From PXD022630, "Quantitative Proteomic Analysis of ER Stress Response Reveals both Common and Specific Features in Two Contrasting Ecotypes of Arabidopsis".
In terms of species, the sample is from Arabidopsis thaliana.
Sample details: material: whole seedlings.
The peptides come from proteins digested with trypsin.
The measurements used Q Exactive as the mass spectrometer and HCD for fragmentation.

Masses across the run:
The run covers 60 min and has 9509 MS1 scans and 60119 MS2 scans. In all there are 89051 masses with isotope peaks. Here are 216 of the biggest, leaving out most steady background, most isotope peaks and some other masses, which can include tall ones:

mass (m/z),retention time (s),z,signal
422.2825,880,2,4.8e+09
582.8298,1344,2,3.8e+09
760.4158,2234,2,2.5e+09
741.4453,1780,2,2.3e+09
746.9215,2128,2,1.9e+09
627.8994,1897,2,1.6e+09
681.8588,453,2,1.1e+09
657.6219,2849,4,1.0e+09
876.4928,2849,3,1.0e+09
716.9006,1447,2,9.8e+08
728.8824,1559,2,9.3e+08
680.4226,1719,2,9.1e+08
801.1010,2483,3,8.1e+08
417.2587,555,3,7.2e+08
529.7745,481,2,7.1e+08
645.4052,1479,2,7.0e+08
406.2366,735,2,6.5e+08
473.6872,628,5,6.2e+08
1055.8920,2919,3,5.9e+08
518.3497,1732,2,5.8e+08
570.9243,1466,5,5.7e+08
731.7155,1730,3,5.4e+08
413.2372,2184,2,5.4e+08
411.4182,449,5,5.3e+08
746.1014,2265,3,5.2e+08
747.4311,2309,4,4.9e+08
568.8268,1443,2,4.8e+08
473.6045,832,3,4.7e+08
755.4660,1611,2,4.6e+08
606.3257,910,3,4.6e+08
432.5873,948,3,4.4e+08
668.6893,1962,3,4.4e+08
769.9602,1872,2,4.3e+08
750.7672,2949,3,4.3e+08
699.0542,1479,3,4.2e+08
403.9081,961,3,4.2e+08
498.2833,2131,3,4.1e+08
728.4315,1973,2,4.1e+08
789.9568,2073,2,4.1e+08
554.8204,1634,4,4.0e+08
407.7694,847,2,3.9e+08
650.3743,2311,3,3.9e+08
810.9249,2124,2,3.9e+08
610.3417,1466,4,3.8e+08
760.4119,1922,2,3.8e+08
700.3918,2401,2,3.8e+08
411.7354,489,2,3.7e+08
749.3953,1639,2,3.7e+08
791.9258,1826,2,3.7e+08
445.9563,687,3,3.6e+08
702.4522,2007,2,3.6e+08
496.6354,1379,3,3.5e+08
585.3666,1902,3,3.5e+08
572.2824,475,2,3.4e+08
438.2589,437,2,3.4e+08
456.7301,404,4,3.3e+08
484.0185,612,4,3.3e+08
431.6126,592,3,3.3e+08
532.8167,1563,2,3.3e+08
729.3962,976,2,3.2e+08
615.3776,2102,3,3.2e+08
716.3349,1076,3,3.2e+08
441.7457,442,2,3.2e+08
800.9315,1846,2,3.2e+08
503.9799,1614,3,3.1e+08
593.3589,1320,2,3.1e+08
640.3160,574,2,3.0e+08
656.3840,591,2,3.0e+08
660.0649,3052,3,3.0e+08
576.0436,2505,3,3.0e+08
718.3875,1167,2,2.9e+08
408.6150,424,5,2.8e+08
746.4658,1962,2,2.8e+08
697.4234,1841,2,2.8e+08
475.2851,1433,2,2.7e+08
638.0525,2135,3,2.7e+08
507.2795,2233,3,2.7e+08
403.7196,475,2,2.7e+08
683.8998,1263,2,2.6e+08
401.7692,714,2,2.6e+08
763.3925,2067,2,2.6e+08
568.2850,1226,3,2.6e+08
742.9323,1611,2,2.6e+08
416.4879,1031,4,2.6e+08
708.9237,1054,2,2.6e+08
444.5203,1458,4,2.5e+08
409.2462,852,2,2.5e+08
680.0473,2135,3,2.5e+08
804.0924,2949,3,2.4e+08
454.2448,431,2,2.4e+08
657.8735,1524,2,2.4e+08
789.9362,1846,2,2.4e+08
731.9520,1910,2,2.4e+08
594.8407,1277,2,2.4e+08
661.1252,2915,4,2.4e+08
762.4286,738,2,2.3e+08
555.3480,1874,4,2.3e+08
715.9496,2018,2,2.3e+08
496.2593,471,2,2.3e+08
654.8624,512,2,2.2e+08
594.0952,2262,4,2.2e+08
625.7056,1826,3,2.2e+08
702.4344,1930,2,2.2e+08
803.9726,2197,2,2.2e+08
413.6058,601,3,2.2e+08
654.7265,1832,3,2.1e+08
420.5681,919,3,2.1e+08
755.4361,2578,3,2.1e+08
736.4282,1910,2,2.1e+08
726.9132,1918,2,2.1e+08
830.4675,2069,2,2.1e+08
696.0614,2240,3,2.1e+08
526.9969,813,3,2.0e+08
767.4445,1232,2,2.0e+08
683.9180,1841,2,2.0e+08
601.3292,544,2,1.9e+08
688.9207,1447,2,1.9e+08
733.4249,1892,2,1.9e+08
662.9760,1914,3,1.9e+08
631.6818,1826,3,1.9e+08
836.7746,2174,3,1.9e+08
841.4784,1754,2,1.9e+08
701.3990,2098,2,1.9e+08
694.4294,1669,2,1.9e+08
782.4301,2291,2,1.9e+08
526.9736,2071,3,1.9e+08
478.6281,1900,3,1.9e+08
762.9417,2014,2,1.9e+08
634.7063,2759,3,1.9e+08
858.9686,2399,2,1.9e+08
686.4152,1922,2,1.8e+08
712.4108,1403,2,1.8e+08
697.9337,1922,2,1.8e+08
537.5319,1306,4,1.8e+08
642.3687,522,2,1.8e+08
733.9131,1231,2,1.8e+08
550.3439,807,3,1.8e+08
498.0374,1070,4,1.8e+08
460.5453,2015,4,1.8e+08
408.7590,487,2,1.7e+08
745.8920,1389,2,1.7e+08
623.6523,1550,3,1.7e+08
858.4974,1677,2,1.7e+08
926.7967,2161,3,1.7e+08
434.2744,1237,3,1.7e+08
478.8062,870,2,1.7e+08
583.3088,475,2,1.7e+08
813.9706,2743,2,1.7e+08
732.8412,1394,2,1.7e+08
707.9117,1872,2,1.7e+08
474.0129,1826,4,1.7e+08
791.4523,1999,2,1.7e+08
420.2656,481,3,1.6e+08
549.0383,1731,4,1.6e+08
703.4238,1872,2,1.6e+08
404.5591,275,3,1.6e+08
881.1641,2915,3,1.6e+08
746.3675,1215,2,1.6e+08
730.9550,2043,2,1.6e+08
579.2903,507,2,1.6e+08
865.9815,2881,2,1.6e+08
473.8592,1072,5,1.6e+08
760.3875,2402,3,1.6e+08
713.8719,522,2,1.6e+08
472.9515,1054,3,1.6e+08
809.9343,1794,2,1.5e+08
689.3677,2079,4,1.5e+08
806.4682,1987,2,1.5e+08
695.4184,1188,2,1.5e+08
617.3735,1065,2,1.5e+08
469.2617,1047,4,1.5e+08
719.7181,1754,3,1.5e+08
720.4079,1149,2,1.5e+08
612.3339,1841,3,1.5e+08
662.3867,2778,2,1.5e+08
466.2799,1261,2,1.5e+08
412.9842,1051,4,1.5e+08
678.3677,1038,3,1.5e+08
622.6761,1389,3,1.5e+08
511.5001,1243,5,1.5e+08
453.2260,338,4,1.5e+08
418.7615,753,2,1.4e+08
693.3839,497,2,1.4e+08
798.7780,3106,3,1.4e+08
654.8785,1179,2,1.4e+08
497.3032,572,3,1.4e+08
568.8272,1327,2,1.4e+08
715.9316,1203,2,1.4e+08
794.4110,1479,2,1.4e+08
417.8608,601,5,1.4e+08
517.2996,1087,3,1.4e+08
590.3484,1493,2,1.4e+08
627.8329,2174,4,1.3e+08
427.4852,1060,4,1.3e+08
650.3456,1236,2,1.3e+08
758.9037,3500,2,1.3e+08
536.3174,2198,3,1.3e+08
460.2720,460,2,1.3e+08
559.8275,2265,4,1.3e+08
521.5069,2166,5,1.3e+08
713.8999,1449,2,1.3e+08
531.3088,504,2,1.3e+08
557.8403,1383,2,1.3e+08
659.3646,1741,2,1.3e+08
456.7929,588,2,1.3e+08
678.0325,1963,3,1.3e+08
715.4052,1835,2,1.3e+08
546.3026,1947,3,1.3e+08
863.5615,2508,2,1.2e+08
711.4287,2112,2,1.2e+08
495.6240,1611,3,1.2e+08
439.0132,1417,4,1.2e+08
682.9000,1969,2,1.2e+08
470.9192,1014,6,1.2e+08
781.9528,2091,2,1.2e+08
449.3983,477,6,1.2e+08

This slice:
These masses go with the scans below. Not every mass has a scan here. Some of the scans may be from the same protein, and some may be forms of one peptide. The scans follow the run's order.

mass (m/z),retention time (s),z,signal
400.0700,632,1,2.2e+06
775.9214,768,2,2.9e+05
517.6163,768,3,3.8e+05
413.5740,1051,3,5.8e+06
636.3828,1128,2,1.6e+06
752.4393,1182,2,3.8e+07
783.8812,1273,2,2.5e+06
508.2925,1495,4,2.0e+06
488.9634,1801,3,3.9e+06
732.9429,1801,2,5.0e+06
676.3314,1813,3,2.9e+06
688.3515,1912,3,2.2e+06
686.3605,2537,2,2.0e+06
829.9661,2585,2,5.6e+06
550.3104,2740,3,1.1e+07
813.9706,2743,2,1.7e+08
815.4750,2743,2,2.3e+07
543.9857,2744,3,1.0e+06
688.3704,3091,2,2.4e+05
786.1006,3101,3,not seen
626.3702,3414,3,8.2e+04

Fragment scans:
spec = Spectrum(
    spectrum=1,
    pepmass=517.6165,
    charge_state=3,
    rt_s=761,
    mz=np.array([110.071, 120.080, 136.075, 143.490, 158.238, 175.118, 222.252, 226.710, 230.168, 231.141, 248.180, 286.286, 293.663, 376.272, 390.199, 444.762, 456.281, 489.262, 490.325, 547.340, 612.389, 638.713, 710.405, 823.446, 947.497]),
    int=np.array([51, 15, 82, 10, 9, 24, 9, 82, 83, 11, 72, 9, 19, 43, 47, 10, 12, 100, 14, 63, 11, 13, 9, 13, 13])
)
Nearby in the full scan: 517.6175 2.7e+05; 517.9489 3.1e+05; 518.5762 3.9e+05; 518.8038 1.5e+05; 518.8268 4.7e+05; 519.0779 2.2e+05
Possible peptides:
#1 [+229.1629]-C[+57.0215]VPPGTYGNK[+229.1629] (0.99)
From: Gibberellin-regulated protein 6 (GASA6, Q6NMQ7) (or a close relative)
Annotated peaks:
489.262: b2
230.168: tag ion
136.075: imm. Y
547.340: y3
390.199: b1
376.272: y1
490.325: y2
823.446: b6-H2O
947.497: y7-H2O
710.405: y4

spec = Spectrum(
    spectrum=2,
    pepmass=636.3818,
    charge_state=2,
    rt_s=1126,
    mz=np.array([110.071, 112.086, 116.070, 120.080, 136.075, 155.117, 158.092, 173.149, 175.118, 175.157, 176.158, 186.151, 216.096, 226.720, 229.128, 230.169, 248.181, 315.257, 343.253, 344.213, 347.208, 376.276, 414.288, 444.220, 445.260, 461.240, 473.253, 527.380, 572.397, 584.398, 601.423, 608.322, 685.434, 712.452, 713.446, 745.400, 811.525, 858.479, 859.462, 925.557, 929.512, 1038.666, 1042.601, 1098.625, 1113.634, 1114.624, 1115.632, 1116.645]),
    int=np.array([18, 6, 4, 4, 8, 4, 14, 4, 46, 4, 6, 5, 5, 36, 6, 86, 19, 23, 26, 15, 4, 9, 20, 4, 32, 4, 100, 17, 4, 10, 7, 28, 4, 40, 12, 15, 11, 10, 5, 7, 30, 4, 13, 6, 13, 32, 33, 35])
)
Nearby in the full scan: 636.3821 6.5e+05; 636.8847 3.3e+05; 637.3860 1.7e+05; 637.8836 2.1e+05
Possible peptides:
#1 [+229.1629]-LALGQVNTAR (0.99)
From: Nucleolar GTP-binding protein 1 (At1g50920, Q9C6I8)
Annotated peaks:
230.169: tag ion
175.118: y1
712.452: b5
929.512: y9
343.253: b1
315.257: a1
414.288: b2
527.380: b3
745.400: y7
158.092: y1-NH3
713.446: b5 isotope
811.525: b6
584.398: b4
858.479: y8
925.557: b7
229.128: y2-NH3
112.086: imm. R-NH3
461.240: y4
444.220: y4-NH3
347.208: y3

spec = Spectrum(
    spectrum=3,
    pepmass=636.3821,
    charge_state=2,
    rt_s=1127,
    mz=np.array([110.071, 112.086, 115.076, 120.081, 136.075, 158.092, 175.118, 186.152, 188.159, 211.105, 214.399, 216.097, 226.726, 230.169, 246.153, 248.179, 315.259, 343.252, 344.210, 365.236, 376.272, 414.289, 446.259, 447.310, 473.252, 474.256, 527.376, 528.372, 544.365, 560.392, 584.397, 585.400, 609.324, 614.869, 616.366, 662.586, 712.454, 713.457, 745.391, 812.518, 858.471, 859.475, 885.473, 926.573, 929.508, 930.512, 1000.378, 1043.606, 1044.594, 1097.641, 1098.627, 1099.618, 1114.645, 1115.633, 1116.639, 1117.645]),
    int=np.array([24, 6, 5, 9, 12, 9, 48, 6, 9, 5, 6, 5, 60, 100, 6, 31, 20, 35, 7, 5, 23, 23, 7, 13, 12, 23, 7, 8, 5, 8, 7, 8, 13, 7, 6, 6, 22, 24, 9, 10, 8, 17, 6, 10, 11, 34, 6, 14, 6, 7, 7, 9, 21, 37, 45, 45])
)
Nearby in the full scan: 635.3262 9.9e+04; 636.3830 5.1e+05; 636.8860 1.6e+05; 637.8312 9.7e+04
Same precursor as scan 2 and at about the same time. The peaks in common include scan 2's b2, b3, b4, b5, y1, y7, y8 and y9.
Possible peptides:
#1 [+229.1629]-LALGQVNTAR (0.99)
From: Nucleolar GTP-binding protein 1 (At1g50920, Q9C6I8)
Annotated peaks:
230.169: tag ion
175.118: y1
343.252: b1
414.289: b2
712.454: b5
315.259: a1
929.508: y9
745.391: y7
158.092: y1-NH3
1099.618: b9 2nd isotope
858.471: y8
527.376: b3
584.397: b4
1097.641: b9
1098.627: b9 isotope
112.086: imm. R-NH3
246.153: y2

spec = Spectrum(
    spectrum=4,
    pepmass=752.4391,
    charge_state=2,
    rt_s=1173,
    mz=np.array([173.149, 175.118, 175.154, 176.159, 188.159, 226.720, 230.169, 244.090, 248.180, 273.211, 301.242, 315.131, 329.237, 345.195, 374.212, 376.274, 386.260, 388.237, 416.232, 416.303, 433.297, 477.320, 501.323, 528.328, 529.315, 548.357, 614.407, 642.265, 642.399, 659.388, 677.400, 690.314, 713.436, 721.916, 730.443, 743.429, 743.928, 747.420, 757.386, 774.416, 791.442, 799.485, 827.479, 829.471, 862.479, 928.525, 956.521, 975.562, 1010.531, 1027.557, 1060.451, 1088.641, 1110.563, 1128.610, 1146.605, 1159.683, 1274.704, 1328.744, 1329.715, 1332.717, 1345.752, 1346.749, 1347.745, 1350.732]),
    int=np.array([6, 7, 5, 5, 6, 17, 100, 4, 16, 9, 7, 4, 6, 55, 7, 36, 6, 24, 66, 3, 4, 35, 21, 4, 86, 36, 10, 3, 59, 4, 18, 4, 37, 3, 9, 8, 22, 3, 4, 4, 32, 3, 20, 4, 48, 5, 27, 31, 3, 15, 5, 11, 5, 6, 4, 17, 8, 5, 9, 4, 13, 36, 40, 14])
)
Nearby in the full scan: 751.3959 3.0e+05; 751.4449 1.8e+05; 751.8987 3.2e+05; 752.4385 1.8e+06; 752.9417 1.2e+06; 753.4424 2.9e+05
Possible peptides:
#1 [+229.1629]-DALLANEATK[+229.1629] (0.99)
From: Annexin D1 (ANN1, Q9SYT0)
Annotated peaks:
230.169: tag ion
529.315: b3
416.232: b2
642.399: b4
345.195: b1
862.479: y6
713.436: b5
376.274: y1
548.357: y3
477.320: y2
791.442: y5
975.562: y7
956.521: b7
388.237: a2
743.928: precursor-NH3++
501.323: a3
827.479: b6
677.400: y4
1159.683: y9
1027.557: b8
1088.641: y8
614.407: a4
743.429: precursor-H2O++
1128.610: b9
928.525: a7
774.416: y5-NH3
659.388: y4-H2O
315.131: ANE internal
244.090: NE internal
1010.531: b8-NH3
799.485: a6

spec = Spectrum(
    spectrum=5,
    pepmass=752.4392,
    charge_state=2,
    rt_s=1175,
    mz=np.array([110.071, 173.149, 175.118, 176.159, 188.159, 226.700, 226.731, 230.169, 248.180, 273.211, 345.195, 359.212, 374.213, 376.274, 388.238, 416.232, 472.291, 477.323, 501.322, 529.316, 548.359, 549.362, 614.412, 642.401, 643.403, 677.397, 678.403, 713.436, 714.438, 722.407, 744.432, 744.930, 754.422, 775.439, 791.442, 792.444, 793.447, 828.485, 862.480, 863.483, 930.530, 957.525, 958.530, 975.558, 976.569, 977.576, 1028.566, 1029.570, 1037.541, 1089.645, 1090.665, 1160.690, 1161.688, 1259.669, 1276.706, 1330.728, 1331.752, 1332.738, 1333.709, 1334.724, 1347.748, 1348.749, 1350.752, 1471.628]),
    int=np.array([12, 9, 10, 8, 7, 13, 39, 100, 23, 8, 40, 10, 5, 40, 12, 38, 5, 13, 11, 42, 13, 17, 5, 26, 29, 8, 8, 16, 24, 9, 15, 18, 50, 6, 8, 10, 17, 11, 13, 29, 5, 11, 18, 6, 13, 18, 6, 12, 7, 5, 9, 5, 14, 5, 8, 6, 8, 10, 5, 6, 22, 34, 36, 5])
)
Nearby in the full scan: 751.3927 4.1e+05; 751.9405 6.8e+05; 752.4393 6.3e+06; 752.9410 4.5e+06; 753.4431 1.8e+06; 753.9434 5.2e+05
Same precursor as scan 4 and at about the same time. Recurring here: that scan's b5, y1, y2, y3, y4, y5, y6 and y7.
Possible peptides:
#1 [+229.1629]-DALLANEATK[+229.1629] (0.99)
From: Annexin D1 (ANN1, Q9SYT0)
Annotated peaks:
230.169: tag ion
529.316: b3
376.274: y1
345.195: b1
416.232: b2
642.401: b4
958.530: y7-NH3
713.436: b5
477.323: y2
862.480: y6
548.359: y3
388.238: a2
501.322: a3
791.442: y5
677.397: y4
975.558: y7
614.412: a4

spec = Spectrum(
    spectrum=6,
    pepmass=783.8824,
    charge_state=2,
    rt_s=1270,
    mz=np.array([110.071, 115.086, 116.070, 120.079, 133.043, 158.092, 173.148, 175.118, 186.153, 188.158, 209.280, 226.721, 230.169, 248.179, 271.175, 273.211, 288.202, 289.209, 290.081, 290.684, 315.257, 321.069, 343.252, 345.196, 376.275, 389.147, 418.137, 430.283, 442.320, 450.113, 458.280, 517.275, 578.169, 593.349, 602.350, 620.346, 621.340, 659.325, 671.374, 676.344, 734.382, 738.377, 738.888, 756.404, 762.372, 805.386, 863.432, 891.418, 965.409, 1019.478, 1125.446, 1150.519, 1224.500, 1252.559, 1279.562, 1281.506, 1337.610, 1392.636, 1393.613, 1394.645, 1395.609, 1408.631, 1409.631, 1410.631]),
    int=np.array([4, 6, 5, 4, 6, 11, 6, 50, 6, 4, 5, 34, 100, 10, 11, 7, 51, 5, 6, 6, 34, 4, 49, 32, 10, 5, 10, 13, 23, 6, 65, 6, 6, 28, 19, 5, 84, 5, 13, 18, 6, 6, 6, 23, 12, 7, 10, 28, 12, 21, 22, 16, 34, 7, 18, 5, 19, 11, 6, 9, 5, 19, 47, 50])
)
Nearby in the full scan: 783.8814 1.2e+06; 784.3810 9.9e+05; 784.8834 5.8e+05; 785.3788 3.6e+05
Possible peptides:
#1 [+229.1629]-LVC[+57.0215]C[+57.0215]EQMEIR (0.99)
From: Brefeldin A-inhibited guanine nucleotide-exchange protein 5 (BIG5, F4IXW2)
Annotated peaks:
230.169: tag ion
288.202: y2
175.118: y1
343.252: b1
315.257: a1
1224.500: y9
891.418: b5
442.320: b2
1125.446: y8
1019.478: b6
602.350: b3
1279.562: b8
676.344: y5
1150.519: b7
762.372: b4
965.409: y7
1392.636: b9
271.175: y2-NH3
158.092: y1-NH3
418.137: C[+57.0215]EQ internal
863.432: a5
805.386: y6
734.382: a4
578.169: C[+57.0215]C[+57.0215]EQ internal
133.043: imm. C(cam)
450.113: C[+57.0215]C[+57.0215]E internal
659.325: y5-NH3
389.147: EQM internal
289.209: y2 isotope

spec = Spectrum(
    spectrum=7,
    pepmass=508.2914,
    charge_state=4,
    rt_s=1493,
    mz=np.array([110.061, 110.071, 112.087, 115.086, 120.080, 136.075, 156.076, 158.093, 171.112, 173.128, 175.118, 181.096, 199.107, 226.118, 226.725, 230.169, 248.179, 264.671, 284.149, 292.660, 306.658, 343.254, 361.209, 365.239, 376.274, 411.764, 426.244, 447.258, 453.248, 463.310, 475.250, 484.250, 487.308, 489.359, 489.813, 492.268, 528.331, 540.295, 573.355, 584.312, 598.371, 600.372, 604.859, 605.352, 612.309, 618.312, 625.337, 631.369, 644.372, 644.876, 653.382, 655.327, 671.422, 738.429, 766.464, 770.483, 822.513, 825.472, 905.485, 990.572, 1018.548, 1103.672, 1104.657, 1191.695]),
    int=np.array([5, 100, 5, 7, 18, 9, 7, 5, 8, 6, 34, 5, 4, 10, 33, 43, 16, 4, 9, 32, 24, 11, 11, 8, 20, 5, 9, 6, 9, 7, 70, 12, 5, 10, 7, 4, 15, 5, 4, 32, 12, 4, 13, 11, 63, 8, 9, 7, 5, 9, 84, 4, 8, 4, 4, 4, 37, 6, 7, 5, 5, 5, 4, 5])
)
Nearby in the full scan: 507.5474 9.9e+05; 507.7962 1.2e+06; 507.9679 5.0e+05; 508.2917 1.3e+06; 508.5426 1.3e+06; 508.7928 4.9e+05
Possible peptides:
#1 [+229.1629]-MNHIPTERPPLNLLR (0.99)
From: Brefeldin A-inhibited guanine nucleotide-exchange protein 5 (BIG5, F4IXW2)
Annotated peaks:
110.071: imm. H
653.382: y11++
475.250: b2
612.309: b3
230.169: tag ion
822.513: y7
175.118: y1
584.312: a3
306.658: b3++
604.859: y10++
484.250: PTER internal
361.209: b1
605.352: y10++ isotope
453.248: b6-H2O++
171.112: PT-CO internal
905.485: b6-H2O
489.813: y8++
447.258: a2
112.087: imm. R-NH3
181.096: PT-H2O internal
158.093: y1-NH3
644.372: y11-H2O++
411.764: y7++
199.107: PT internal
Likely also present: [+229.1629]-IPTGVSIAQPGPR (3+, m/z 507.97): y4 426.244, b4 598.371, y6 625.337, y7 738.429

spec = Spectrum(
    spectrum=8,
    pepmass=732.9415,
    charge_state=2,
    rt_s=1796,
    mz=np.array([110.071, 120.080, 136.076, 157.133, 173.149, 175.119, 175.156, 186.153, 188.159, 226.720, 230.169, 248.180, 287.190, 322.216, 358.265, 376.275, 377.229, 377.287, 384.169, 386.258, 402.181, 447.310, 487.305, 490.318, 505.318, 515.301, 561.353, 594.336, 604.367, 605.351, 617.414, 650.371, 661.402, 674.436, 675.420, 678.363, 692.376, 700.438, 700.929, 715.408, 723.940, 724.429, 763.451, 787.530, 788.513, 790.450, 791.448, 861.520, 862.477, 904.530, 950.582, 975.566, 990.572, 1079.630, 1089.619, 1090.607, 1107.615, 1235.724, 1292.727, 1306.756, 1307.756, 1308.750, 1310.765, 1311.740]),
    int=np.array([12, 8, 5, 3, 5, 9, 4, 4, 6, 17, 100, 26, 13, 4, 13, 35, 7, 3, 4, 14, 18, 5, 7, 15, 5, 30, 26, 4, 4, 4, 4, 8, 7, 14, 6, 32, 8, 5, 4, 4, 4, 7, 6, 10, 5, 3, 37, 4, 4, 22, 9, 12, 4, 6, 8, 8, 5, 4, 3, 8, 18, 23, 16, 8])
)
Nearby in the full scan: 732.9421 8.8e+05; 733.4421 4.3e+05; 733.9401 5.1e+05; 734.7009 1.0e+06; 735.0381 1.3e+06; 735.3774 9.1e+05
Possible peptides:
#1 [+229.1629]-GVEYLIANK[+229.1629] (0.99)
From: Brefeldin A-inhibited guanine nucleotide-exchange protein 5 (BIG5, F4IXW2)
Annotated peaks:
230.169: tag ion
791.448: b5
376.275: y1
678.363: b4
515.301: b3
561.353: y3
904.530: b6
490.318: y2
386.258: b2
674.436: y4
287.190: b1
358.265: a2
975.566: b7
950.582: y6
1089.619: b8
650.371: a4
487.305: a3
724.429: precursor-NH3++
1079.630: y7
763.451: a5
136.076: imm. Y
723.940: precursor-H2O++
Likely also present: [+229.1629]-FVESLGVEK[+229.1629] (2+, m/z 733.44): y2 505.318, b3 605.351, y4 661.402, b4 692.376, y6 861.520, b6 862.477, y7 990.572, b8 1090.607

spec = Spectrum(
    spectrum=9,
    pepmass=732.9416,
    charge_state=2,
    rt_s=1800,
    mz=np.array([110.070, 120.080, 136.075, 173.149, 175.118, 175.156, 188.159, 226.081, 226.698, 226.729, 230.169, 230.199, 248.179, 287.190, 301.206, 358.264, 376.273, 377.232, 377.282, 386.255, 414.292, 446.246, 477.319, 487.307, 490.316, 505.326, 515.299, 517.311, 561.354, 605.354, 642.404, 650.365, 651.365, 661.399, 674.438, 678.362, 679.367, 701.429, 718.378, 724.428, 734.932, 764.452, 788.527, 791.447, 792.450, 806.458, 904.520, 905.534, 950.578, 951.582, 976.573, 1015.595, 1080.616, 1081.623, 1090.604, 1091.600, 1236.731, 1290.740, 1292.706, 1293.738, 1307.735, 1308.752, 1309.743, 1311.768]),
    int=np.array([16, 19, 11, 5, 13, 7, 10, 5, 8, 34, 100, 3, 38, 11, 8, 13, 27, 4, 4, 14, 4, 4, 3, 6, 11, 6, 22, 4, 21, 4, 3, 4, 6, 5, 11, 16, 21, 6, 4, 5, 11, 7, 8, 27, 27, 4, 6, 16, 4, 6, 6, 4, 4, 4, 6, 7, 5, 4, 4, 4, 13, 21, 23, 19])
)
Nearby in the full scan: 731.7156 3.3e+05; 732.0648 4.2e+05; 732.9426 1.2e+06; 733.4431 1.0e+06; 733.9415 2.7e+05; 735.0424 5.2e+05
Same precursor as scan 8 and at about the same time. Recurring here: that scan's b4, b5, b6, y1, y2, y3, y4 and y6.
Possible peptides:
#1 [+229.1629]-GVEYLIANK[+229.1629] (0.99)
From: Brefeldin A-inhibited guanine nucleotide-exchange protein 5 (BIG5, F4IXW2)
Annotated peaks:
230.169: tag ion
792.450: b5 isotope
376.273: y1
791.447: b5
515.299: b3
561.354: y3
678.362: b4
386.255: b2
358.264: a2
136.075: imm. Y
287.190: b1
674.438: y4
490.316: y2
904.520: b6
487.307: a3
724.428: precursor-NH3++
377.282: y1 isotope
950.578: y6
650.365: a4

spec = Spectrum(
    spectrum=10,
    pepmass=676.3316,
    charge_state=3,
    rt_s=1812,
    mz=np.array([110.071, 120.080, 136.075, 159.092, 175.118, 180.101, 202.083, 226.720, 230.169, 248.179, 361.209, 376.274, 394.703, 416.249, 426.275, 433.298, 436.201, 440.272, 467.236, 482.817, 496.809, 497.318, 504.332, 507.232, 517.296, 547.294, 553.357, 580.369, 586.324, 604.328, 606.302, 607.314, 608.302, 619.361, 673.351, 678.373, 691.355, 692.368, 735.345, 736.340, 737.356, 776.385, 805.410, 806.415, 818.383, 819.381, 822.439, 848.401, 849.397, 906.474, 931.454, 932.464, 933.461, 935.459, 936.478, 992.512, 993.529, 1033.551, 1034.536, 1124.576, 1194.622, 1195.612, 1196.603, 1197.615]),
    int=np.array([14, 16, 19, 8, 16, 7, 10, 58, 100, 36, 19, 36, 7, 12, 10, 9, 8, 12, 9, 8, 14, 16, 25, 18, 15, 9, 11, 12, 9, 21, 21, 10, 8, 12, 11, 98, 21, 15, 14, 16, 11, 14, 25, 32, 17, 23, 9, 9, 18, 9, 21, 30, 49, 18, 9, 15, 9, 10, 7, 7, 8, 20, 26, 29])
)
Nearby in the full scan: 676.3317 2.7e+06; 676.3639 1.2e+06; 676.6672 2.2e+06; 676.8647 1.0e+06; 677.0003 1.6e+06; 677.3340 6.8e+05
Possible peptides:
#1 [+229.1629]-WTSSNQVLM[+15.9949]EVAC[+57.0215]TR (0.99)
From: Annexin D1 (ANN1, Q9SYT0)
Annotated peaks:
230.169: tag ion
933.461: b6
805.410: b5
931.454: y8-CH4SO
691.355: b4
604.328: b3
606.302: y5
507.232: y4
818.383: y7-CH4SO
175.118: y1
692.368: b4 isotope
517.296: b2
735.345: y6
416.249: b1
673.351: b4-H2O
607.314: y5 isotope
159.092: imm. W
436.201: y3

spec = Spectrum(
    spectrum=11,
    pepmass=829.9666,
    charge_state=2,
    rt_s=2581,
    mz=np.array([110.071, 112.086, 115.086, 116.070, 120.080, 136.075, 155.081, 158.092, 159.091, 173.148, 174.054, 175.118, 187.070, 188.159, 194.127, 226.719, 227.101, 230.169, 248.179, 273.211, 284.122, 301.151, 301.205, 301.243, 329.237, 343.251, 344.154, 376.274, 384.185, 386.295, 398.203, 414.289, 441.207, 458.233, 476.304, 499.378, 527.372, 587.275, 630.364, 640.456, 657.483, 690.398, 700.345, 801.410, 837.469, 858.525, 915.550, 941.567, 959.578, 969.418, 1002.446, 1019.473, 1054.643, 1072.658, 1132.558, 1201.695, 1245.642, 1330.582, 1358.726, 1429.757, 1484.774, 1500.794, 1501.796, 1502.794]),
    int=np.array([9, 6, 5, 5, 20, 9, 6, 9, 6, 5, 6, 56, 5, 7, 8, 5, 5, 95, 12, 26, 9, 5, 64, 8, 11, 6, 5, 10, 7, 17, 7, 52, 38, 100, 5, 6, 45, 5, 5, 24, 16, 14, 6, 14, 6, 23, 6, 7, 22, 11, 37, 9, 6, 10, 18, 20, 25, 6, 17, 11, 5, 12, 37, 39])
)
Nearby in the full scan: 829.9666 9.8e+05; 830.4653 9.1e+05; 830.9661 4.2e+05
Possible peptides:
#1 [+229.1629]-AILLW[+31.9898]TLEPGER (0.90)
From: Annexin D1 (ANN1, Q9SYT0)
Annotated peaks:
458.233: y4
230.169: tag ion
301.205: b1
175.118: y1
414.289: b2
527.372: b3
441.207: y4-NH3
1002.446: y8-NH3
273.211: a1
1245.642: y10
640.456: b4
858.525: b5
959.578: b6
1201.695: b8
1132.558: y9
386.295: a2
1358.726: y11
801.410: y7
1072.658: b7
284.122: EPG internal
1019.473: y8
158.092: y1-NH3
941.567: b6-H2O
155.081: PG internal
159.091: imm. W
112.086: imm. R-NH3
1054.643: b7-H2O
499.378: a3
344.154: y3-NH3
187.070: GE internal
587.275: y5
227.101: EP internal

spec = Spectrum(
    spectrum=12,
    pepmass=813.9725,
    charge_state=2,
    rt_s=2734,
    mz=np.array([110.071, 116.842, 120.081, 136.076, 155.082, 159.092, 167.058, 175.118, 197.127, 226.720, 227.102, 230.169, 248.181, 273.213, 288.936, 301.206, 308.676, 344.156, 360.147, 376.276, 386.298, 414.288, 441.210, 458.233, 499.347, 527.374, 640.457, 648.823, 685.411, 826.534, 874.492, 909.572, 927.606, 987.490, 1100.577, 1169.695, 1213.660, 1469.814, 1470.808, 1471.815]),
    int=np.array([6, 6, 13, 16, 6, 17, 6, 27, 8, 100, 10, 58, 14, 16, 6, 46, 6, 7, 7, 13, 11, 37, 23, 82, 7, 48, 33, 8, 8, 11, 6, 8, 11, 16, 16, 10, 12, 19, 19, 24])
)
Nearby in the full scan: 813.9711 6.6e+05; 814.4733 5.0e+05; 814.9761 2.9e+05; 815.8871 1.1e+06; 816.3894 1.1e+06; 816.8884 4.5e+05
Compared with scan 11, this peptide measures about 31.99 Da lighter. Recurring here: that scan's b1, b2, b3, b4, y1 and y4. Shifted by that mass: that scan's b5 to 826.534, b8 to 1169.695, y8 to 987.490, y9 to 1100.577, y10 to 1213.660.
Possible peptides:
#1 [+229.1629]-AILLWTLEPGER (0.99)
From: Annexin D1 (ANN1, Q9SYT0)
Annotated peaks:
458.233: y4
230.169: tag ion
527.374: b3
301.206: b1
414.288: b2
640.457: b4
175.118: y1
441.210: y4-NH3
159.092: imm. W
1100.577: y9
987.490: y8
273.213: a1
1213.660: y10
386.298: a2
826.534: b5
227.102: EP internal
1169.695: b8
909.572: b6-H2O
344.156: y3-NH3
155.082: PG internal

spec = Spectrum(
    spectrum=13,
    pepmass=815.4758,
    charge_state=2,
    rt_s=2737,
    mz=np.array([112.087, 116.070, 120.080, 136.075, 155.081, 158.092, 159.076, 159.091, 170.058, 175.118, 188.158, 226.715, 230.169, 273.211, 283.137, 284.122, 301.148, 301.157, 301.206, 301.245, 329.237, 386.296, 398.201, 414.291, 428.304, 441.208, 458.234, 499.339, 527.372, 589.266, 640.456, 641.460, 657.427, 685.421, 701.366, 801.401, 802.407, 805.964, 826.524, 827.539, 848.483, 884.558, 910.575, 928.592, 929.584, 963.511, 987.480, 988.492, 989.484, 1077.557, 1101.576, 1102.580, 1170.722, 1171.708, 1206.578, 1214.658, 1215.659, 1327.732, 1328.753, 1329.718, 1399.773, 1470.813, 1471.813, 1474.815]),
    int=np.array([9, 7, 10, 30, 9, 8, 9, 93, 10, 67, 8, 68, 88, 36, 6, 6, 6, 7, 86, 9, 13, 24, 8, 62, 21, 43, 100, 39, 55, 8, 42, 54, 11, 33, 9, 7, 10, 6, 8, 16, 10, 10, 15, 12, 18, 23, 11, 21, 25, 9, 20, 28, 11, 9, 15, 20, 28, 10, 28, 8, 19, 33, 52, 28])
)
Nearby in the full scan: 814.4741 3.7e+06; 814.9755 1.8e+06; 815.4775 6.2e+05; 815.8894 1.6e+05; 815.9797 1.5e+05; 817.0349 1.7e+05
Possible peptides:
#1 [+229.1629]-AILLWTLEPGER as its M+3 isotope (0.99)
From: Annexin D1 (ANN1, Q9SYT0)
Annotated peaks:
458.234: y4
159.091: imm. W
230.169: tag ion
301.206: b1
175.118: y1
414.291: b2
527.372: b3
641.460: b4 isotope
441.208: y4-NH3
640.456: b4
273.211: a1
989.484: y8 2nd isotope
386.296: a2
988.492: y8 isotope
827.539: b5 isotope
987.480: y8
802.407: y7 isotope
112.087: imm. R-NH3
155.081: PG internal
826.524: b5
158.092: y1-NH3
801.401: y7
284.122: EPG internal

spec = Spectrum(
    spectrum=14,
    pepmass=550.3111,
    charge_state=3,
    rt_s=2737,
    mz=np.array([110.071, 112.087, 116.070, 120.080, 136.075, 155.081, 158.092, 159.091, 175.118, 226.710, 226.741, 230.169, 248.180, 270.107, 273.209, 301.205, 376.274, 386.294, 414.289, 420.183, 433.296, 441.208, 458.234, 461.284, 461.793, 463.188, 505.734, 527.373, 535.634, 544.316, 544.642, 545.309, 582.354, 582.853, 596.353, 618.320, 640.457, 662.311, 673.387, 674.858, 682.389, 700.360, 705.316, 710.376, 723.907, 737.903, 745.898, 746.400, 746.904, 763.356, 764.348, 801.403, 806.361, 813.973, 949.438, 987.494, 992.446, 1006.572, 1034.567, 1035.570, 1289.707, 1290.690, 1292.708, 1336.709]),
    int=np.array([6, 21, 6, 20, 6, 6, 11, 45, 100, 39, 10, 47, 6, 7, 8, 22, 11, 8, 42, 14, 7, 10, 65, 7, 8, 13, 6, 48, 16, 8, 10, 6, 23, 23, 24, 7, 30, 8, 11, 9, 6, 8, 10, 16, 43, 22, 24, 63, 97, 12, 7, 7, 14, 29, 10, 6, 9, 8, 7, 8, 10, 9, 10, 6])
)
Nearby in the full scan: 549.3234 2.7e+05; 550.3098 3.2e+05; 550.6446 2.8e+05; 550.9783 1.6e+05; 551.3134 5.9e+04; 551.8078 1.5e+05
Possible peptides: unidentified

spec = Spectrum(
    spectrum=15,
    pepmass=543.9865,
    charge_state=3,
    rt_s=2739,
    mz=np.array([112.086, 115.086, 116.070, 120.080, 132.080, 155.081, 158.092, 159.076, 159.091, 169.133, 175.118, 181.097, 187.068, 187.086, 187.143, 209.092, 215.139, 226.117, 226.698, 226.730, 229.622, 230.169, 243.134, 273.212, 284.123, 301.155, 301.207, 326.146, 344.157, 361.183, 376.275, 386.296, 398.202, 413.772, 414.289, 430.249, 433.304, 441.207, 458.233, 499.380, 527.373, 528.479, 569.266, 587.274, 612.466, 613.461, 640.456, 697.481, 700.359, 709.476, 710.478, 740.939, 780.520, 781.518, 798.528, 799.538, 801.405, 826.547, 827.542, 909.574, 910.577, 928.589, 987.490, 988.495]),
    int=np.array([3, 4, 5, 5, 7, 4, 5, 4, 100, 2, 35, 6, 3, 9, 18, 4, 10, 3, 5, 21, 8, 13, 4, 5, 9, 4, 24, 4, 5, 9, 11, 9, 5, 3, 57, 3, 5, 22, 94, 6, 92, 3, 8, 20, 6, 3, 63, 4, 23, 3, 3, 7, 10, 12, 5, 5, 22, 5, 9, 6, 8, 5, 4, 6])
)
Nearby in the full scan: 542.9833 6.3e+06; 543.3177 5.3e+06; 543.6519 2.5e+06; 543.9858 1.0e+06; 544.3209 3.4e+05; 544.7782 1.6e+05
Possible peptides:
#1 [+229.1629]-AILLWTLEPGER as its M+3 isotope (0.99)
From: Annexin D1 (ANN1, Q9SYT0)
Annotated peaks:
159.091: imm. W
458.233: y4
527.373: b3
640.456: b4
414.289: b2
175.118: y1
301.207: b1
700.359: y6
441.207: y4-NH3
801.405: y7
587.274: y5
187.143: TL-CO internal
230.169: tag ion
215.139: TL internal
386.296: a2
284.123: EPG internal
361.183: y3
910.577: b6-H2O isotope
229.622: y4++
569.266: y5-H2O
909.574: b6-H2O
988.495: y8 isotope
612.466: a4
181.097: y3++
499.380: a3
158.092: y1-NH3
273.212: a1
344.157: y3-NH3
987.490: y8
243.134: LE internal
159.076: GE-CO internal
155.081: PG internal
112.086: imm. R-NH3
187.068: GE internal
613.461: a4 isotope

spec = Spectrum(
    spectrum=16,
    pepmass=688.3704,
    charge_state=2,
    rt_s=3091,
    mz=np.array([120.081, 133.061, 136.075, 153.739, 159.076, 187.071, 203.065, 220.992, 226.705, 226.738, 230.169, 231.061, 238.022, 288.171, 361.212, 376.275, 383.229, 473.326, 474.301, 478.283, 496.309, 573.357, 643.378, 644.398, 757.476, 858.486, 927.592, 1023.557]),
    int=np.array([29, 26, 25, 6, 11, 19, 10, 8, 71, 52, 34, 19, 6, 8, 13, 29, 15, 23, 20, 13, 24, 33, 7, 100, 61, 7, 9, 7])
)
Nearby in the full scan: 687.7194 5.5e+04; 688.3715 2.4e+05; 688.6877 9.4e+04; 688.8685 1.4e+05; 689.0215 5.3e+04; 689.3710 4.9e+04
Possible peptides:
#1 [+229.1629]-MLVALLGEDDA (0.99)
From: Annexin D1 (ANN1, Q9SYT0)
Annotated peaks:
644.398: b4
757.476: b5
230.169: tag ion
573.357: b3
474.301: b2
187.071: y2-H2O
361.212: b1
927.592: b7

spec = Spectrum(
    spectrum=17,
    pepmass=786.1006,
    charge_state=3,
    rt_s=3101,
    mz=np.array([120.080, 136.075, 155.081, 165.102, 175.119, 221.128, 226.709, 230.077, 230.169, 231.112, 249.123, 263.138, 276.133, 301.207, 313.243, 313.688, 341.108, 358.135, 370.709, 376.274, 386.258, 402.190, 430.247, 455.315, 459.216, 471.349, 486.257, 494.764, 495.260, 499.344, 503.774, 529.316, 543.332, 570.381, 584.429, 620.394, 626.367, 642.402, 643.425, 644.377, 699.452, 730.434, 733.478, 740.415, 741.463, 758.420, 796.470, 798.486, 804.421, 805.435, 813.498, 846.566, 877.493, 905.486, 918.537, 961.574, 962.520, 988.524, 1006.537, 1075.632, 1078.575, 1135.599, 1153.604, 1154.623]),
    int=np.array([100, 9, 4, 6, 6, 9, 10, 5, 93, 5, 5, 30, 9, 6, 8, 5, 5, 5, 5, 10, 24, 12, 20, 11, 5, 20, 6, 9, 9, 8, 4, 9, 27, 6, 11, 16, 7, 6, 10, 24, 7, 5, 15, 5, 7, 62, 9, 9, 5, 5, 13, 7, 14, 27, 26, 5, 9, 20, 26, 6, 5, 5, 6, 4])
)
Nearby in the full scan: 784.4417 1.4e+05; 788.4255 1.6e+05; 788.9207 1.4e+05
Possible peptides:
#1 [+229.1629]-AELTNFTFQNDILK[+229.1629]PF (0.99)
From: Brefeldin A-inhibited guanine nucleotide-exchange protein 5 (BIG5, F4IXW2)
Annotated peaks:
120.080: imm. F
230.169: tag ion
758.420: b5
263.138: y2
905.486: b6
543.332: b3
1006.537: b7
644.377: b4
988.524: b7-H2O
471.349: LK[+229.1629] internal
430.247: b2
620.394: y3
733.478: y4
877.493: a6
584.429: ILK[+229.1629] internal
455.315: K[+229.1629]P internal
221.128: FT-CO internal
276.133: FQ internal
529.316: y7-H2O++
699.452: DILK[+229.1629] internal
626.367: b4-H2O
846.566: y5
301.207: b1
1153.604: b8
1075.632: y7
740.415: b5-H2O
1135.599: b8-H2O
358.135: QND internal
230.077: ND internal
249.123: FT internal
730.434: a5
231.112: FT-H2O internal
1154.623: b8 isotope

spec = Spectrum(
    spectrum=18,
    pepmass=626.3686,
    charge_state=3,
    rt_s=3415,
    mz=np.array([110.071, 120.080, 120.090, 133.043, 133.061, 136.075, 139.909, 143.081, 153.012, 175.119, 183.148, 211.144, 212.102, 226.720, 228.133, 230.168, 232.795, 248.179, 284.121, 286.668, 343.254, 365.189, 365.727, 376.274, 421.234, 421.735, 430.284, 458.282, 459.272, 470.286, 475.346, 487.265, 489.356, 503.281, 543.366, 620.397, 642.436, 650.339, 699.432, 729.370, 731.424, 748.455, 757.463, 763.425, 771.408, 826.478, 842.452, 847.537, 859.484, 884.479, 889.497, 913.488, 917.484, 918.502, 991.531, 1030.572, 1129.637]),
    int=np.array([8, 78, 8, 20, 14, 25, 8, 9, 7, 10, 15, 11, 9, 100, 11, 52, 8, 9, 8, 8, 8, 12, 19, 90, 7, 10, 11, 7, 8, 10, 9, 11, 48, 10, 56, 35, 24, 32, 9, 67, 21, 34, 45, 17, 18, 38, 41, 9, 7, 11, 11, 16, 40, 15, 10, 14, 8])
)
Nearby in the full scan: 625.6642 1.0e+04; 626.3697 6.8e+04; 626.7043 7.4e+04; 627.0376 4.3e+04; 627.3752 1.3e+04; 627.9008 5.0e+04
Possible peptides:
#1 [+229.1629]-SLIVDC[+57.0215]IVQMIK[+229.1629] (0.99)
From: Brefeldin A-inhibited guanine nucleotide-exchange protein 5 (BIG5, F4IXW2)
Annotated peaks:
376.274: y1
543.366: b3
230.168: tag ion
489.356: y2
757.463: b5
917.484: b6
620.397: y3
748.455: y4
642.436: b4
731.424: y4-NH3
133.043: imm. C(cam)
918.502: b6 isotope
1030.572: b7
430.284: b2
889.497: a6
1129.637: b8

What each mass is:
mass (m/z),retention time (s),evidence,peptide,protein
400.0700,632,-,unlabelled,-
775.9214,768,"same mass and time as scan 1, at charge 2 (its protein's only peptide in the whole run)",[+229.1629]-C[+57.0215]VPPGTYGNK[+229.1629],GASA6 (or a close relative) (rests on one peptide)
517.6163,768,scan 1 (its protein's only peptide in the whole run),[+229.1629]-C[+57.0215]VPPGTYGNK[+229.1629],GASA6 (or a close relative) (rests on one peptide)
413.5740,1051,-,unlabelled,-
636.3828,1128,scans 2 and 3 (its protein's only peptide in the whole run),[+229.1629]-LALGQVNTAR,At1g50920 (rests on one peptide)
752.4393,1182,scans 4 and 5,[+229.1629]-DALLANEATK[+229.1629],ANN1
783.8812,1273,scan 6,[+229.1629]-LVC[+57.0215]C[+57.0215]EQMEIR,BIG5
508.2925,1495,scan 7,[+229.1629]-MNHIPTERPPLNLLR,BIG5
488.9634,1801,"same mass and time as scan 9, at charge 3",[+229.1629]-GVEYLIANK[+229.1629],BIG5
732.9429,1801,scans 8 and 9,[+229.1629]-GVEYLIANK[+229.1629],BIG5
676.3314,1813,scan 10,[+229.1629]-WTSSNQVLM[+15.9949]EVAC[+57.0215]TR,ANN1
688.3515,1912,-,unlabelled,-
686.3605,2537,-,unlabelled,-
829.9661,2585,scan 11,[+229.1629]-AILLW[+31.9898]TLEPGER,ANN1
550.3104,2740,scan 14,unlabelled,-
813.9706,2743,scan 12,[+229.1629]-AILLWTLEPGER,ANN1
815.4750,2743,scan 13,[+229.1629]-AILLWTLEPGER as its M+3 isotope,ANN1
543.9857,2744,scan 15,[+229.1629]-AILLWTLEPGER as its M+3 isotope,ANN1
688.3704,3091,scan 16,[+229.1629]-MLVALLGEDDA,ANN1
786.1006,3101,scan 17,[+229.1629]-AELTNFTFQNDILK[+229.1629]PF,BIG5
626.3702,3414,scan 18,[+229.1629]-SLIVDC[+57.0215]IVQMIK[+229.1629],BIG5

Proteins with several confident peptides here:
- Scans 4, 5, 10, 11, 12, 13, 15 and 16: 4 peptides of Annexin D1 (ANN1, Q9SYT0). These scans cover residues 76-97, 99-113 and 307-317 of its 317 residues.
- Scans 6, 7, 8, 9, 17 and 18: 5 peptides of Brefeldin A-inhibited guanine nucleotide-exchange protein 5 (BIG5, F4IXW2). These scans cover residues 597-605, 1078-1093, 1107-1118, 1594-1608 and 1713-1722 of its 1739 residues.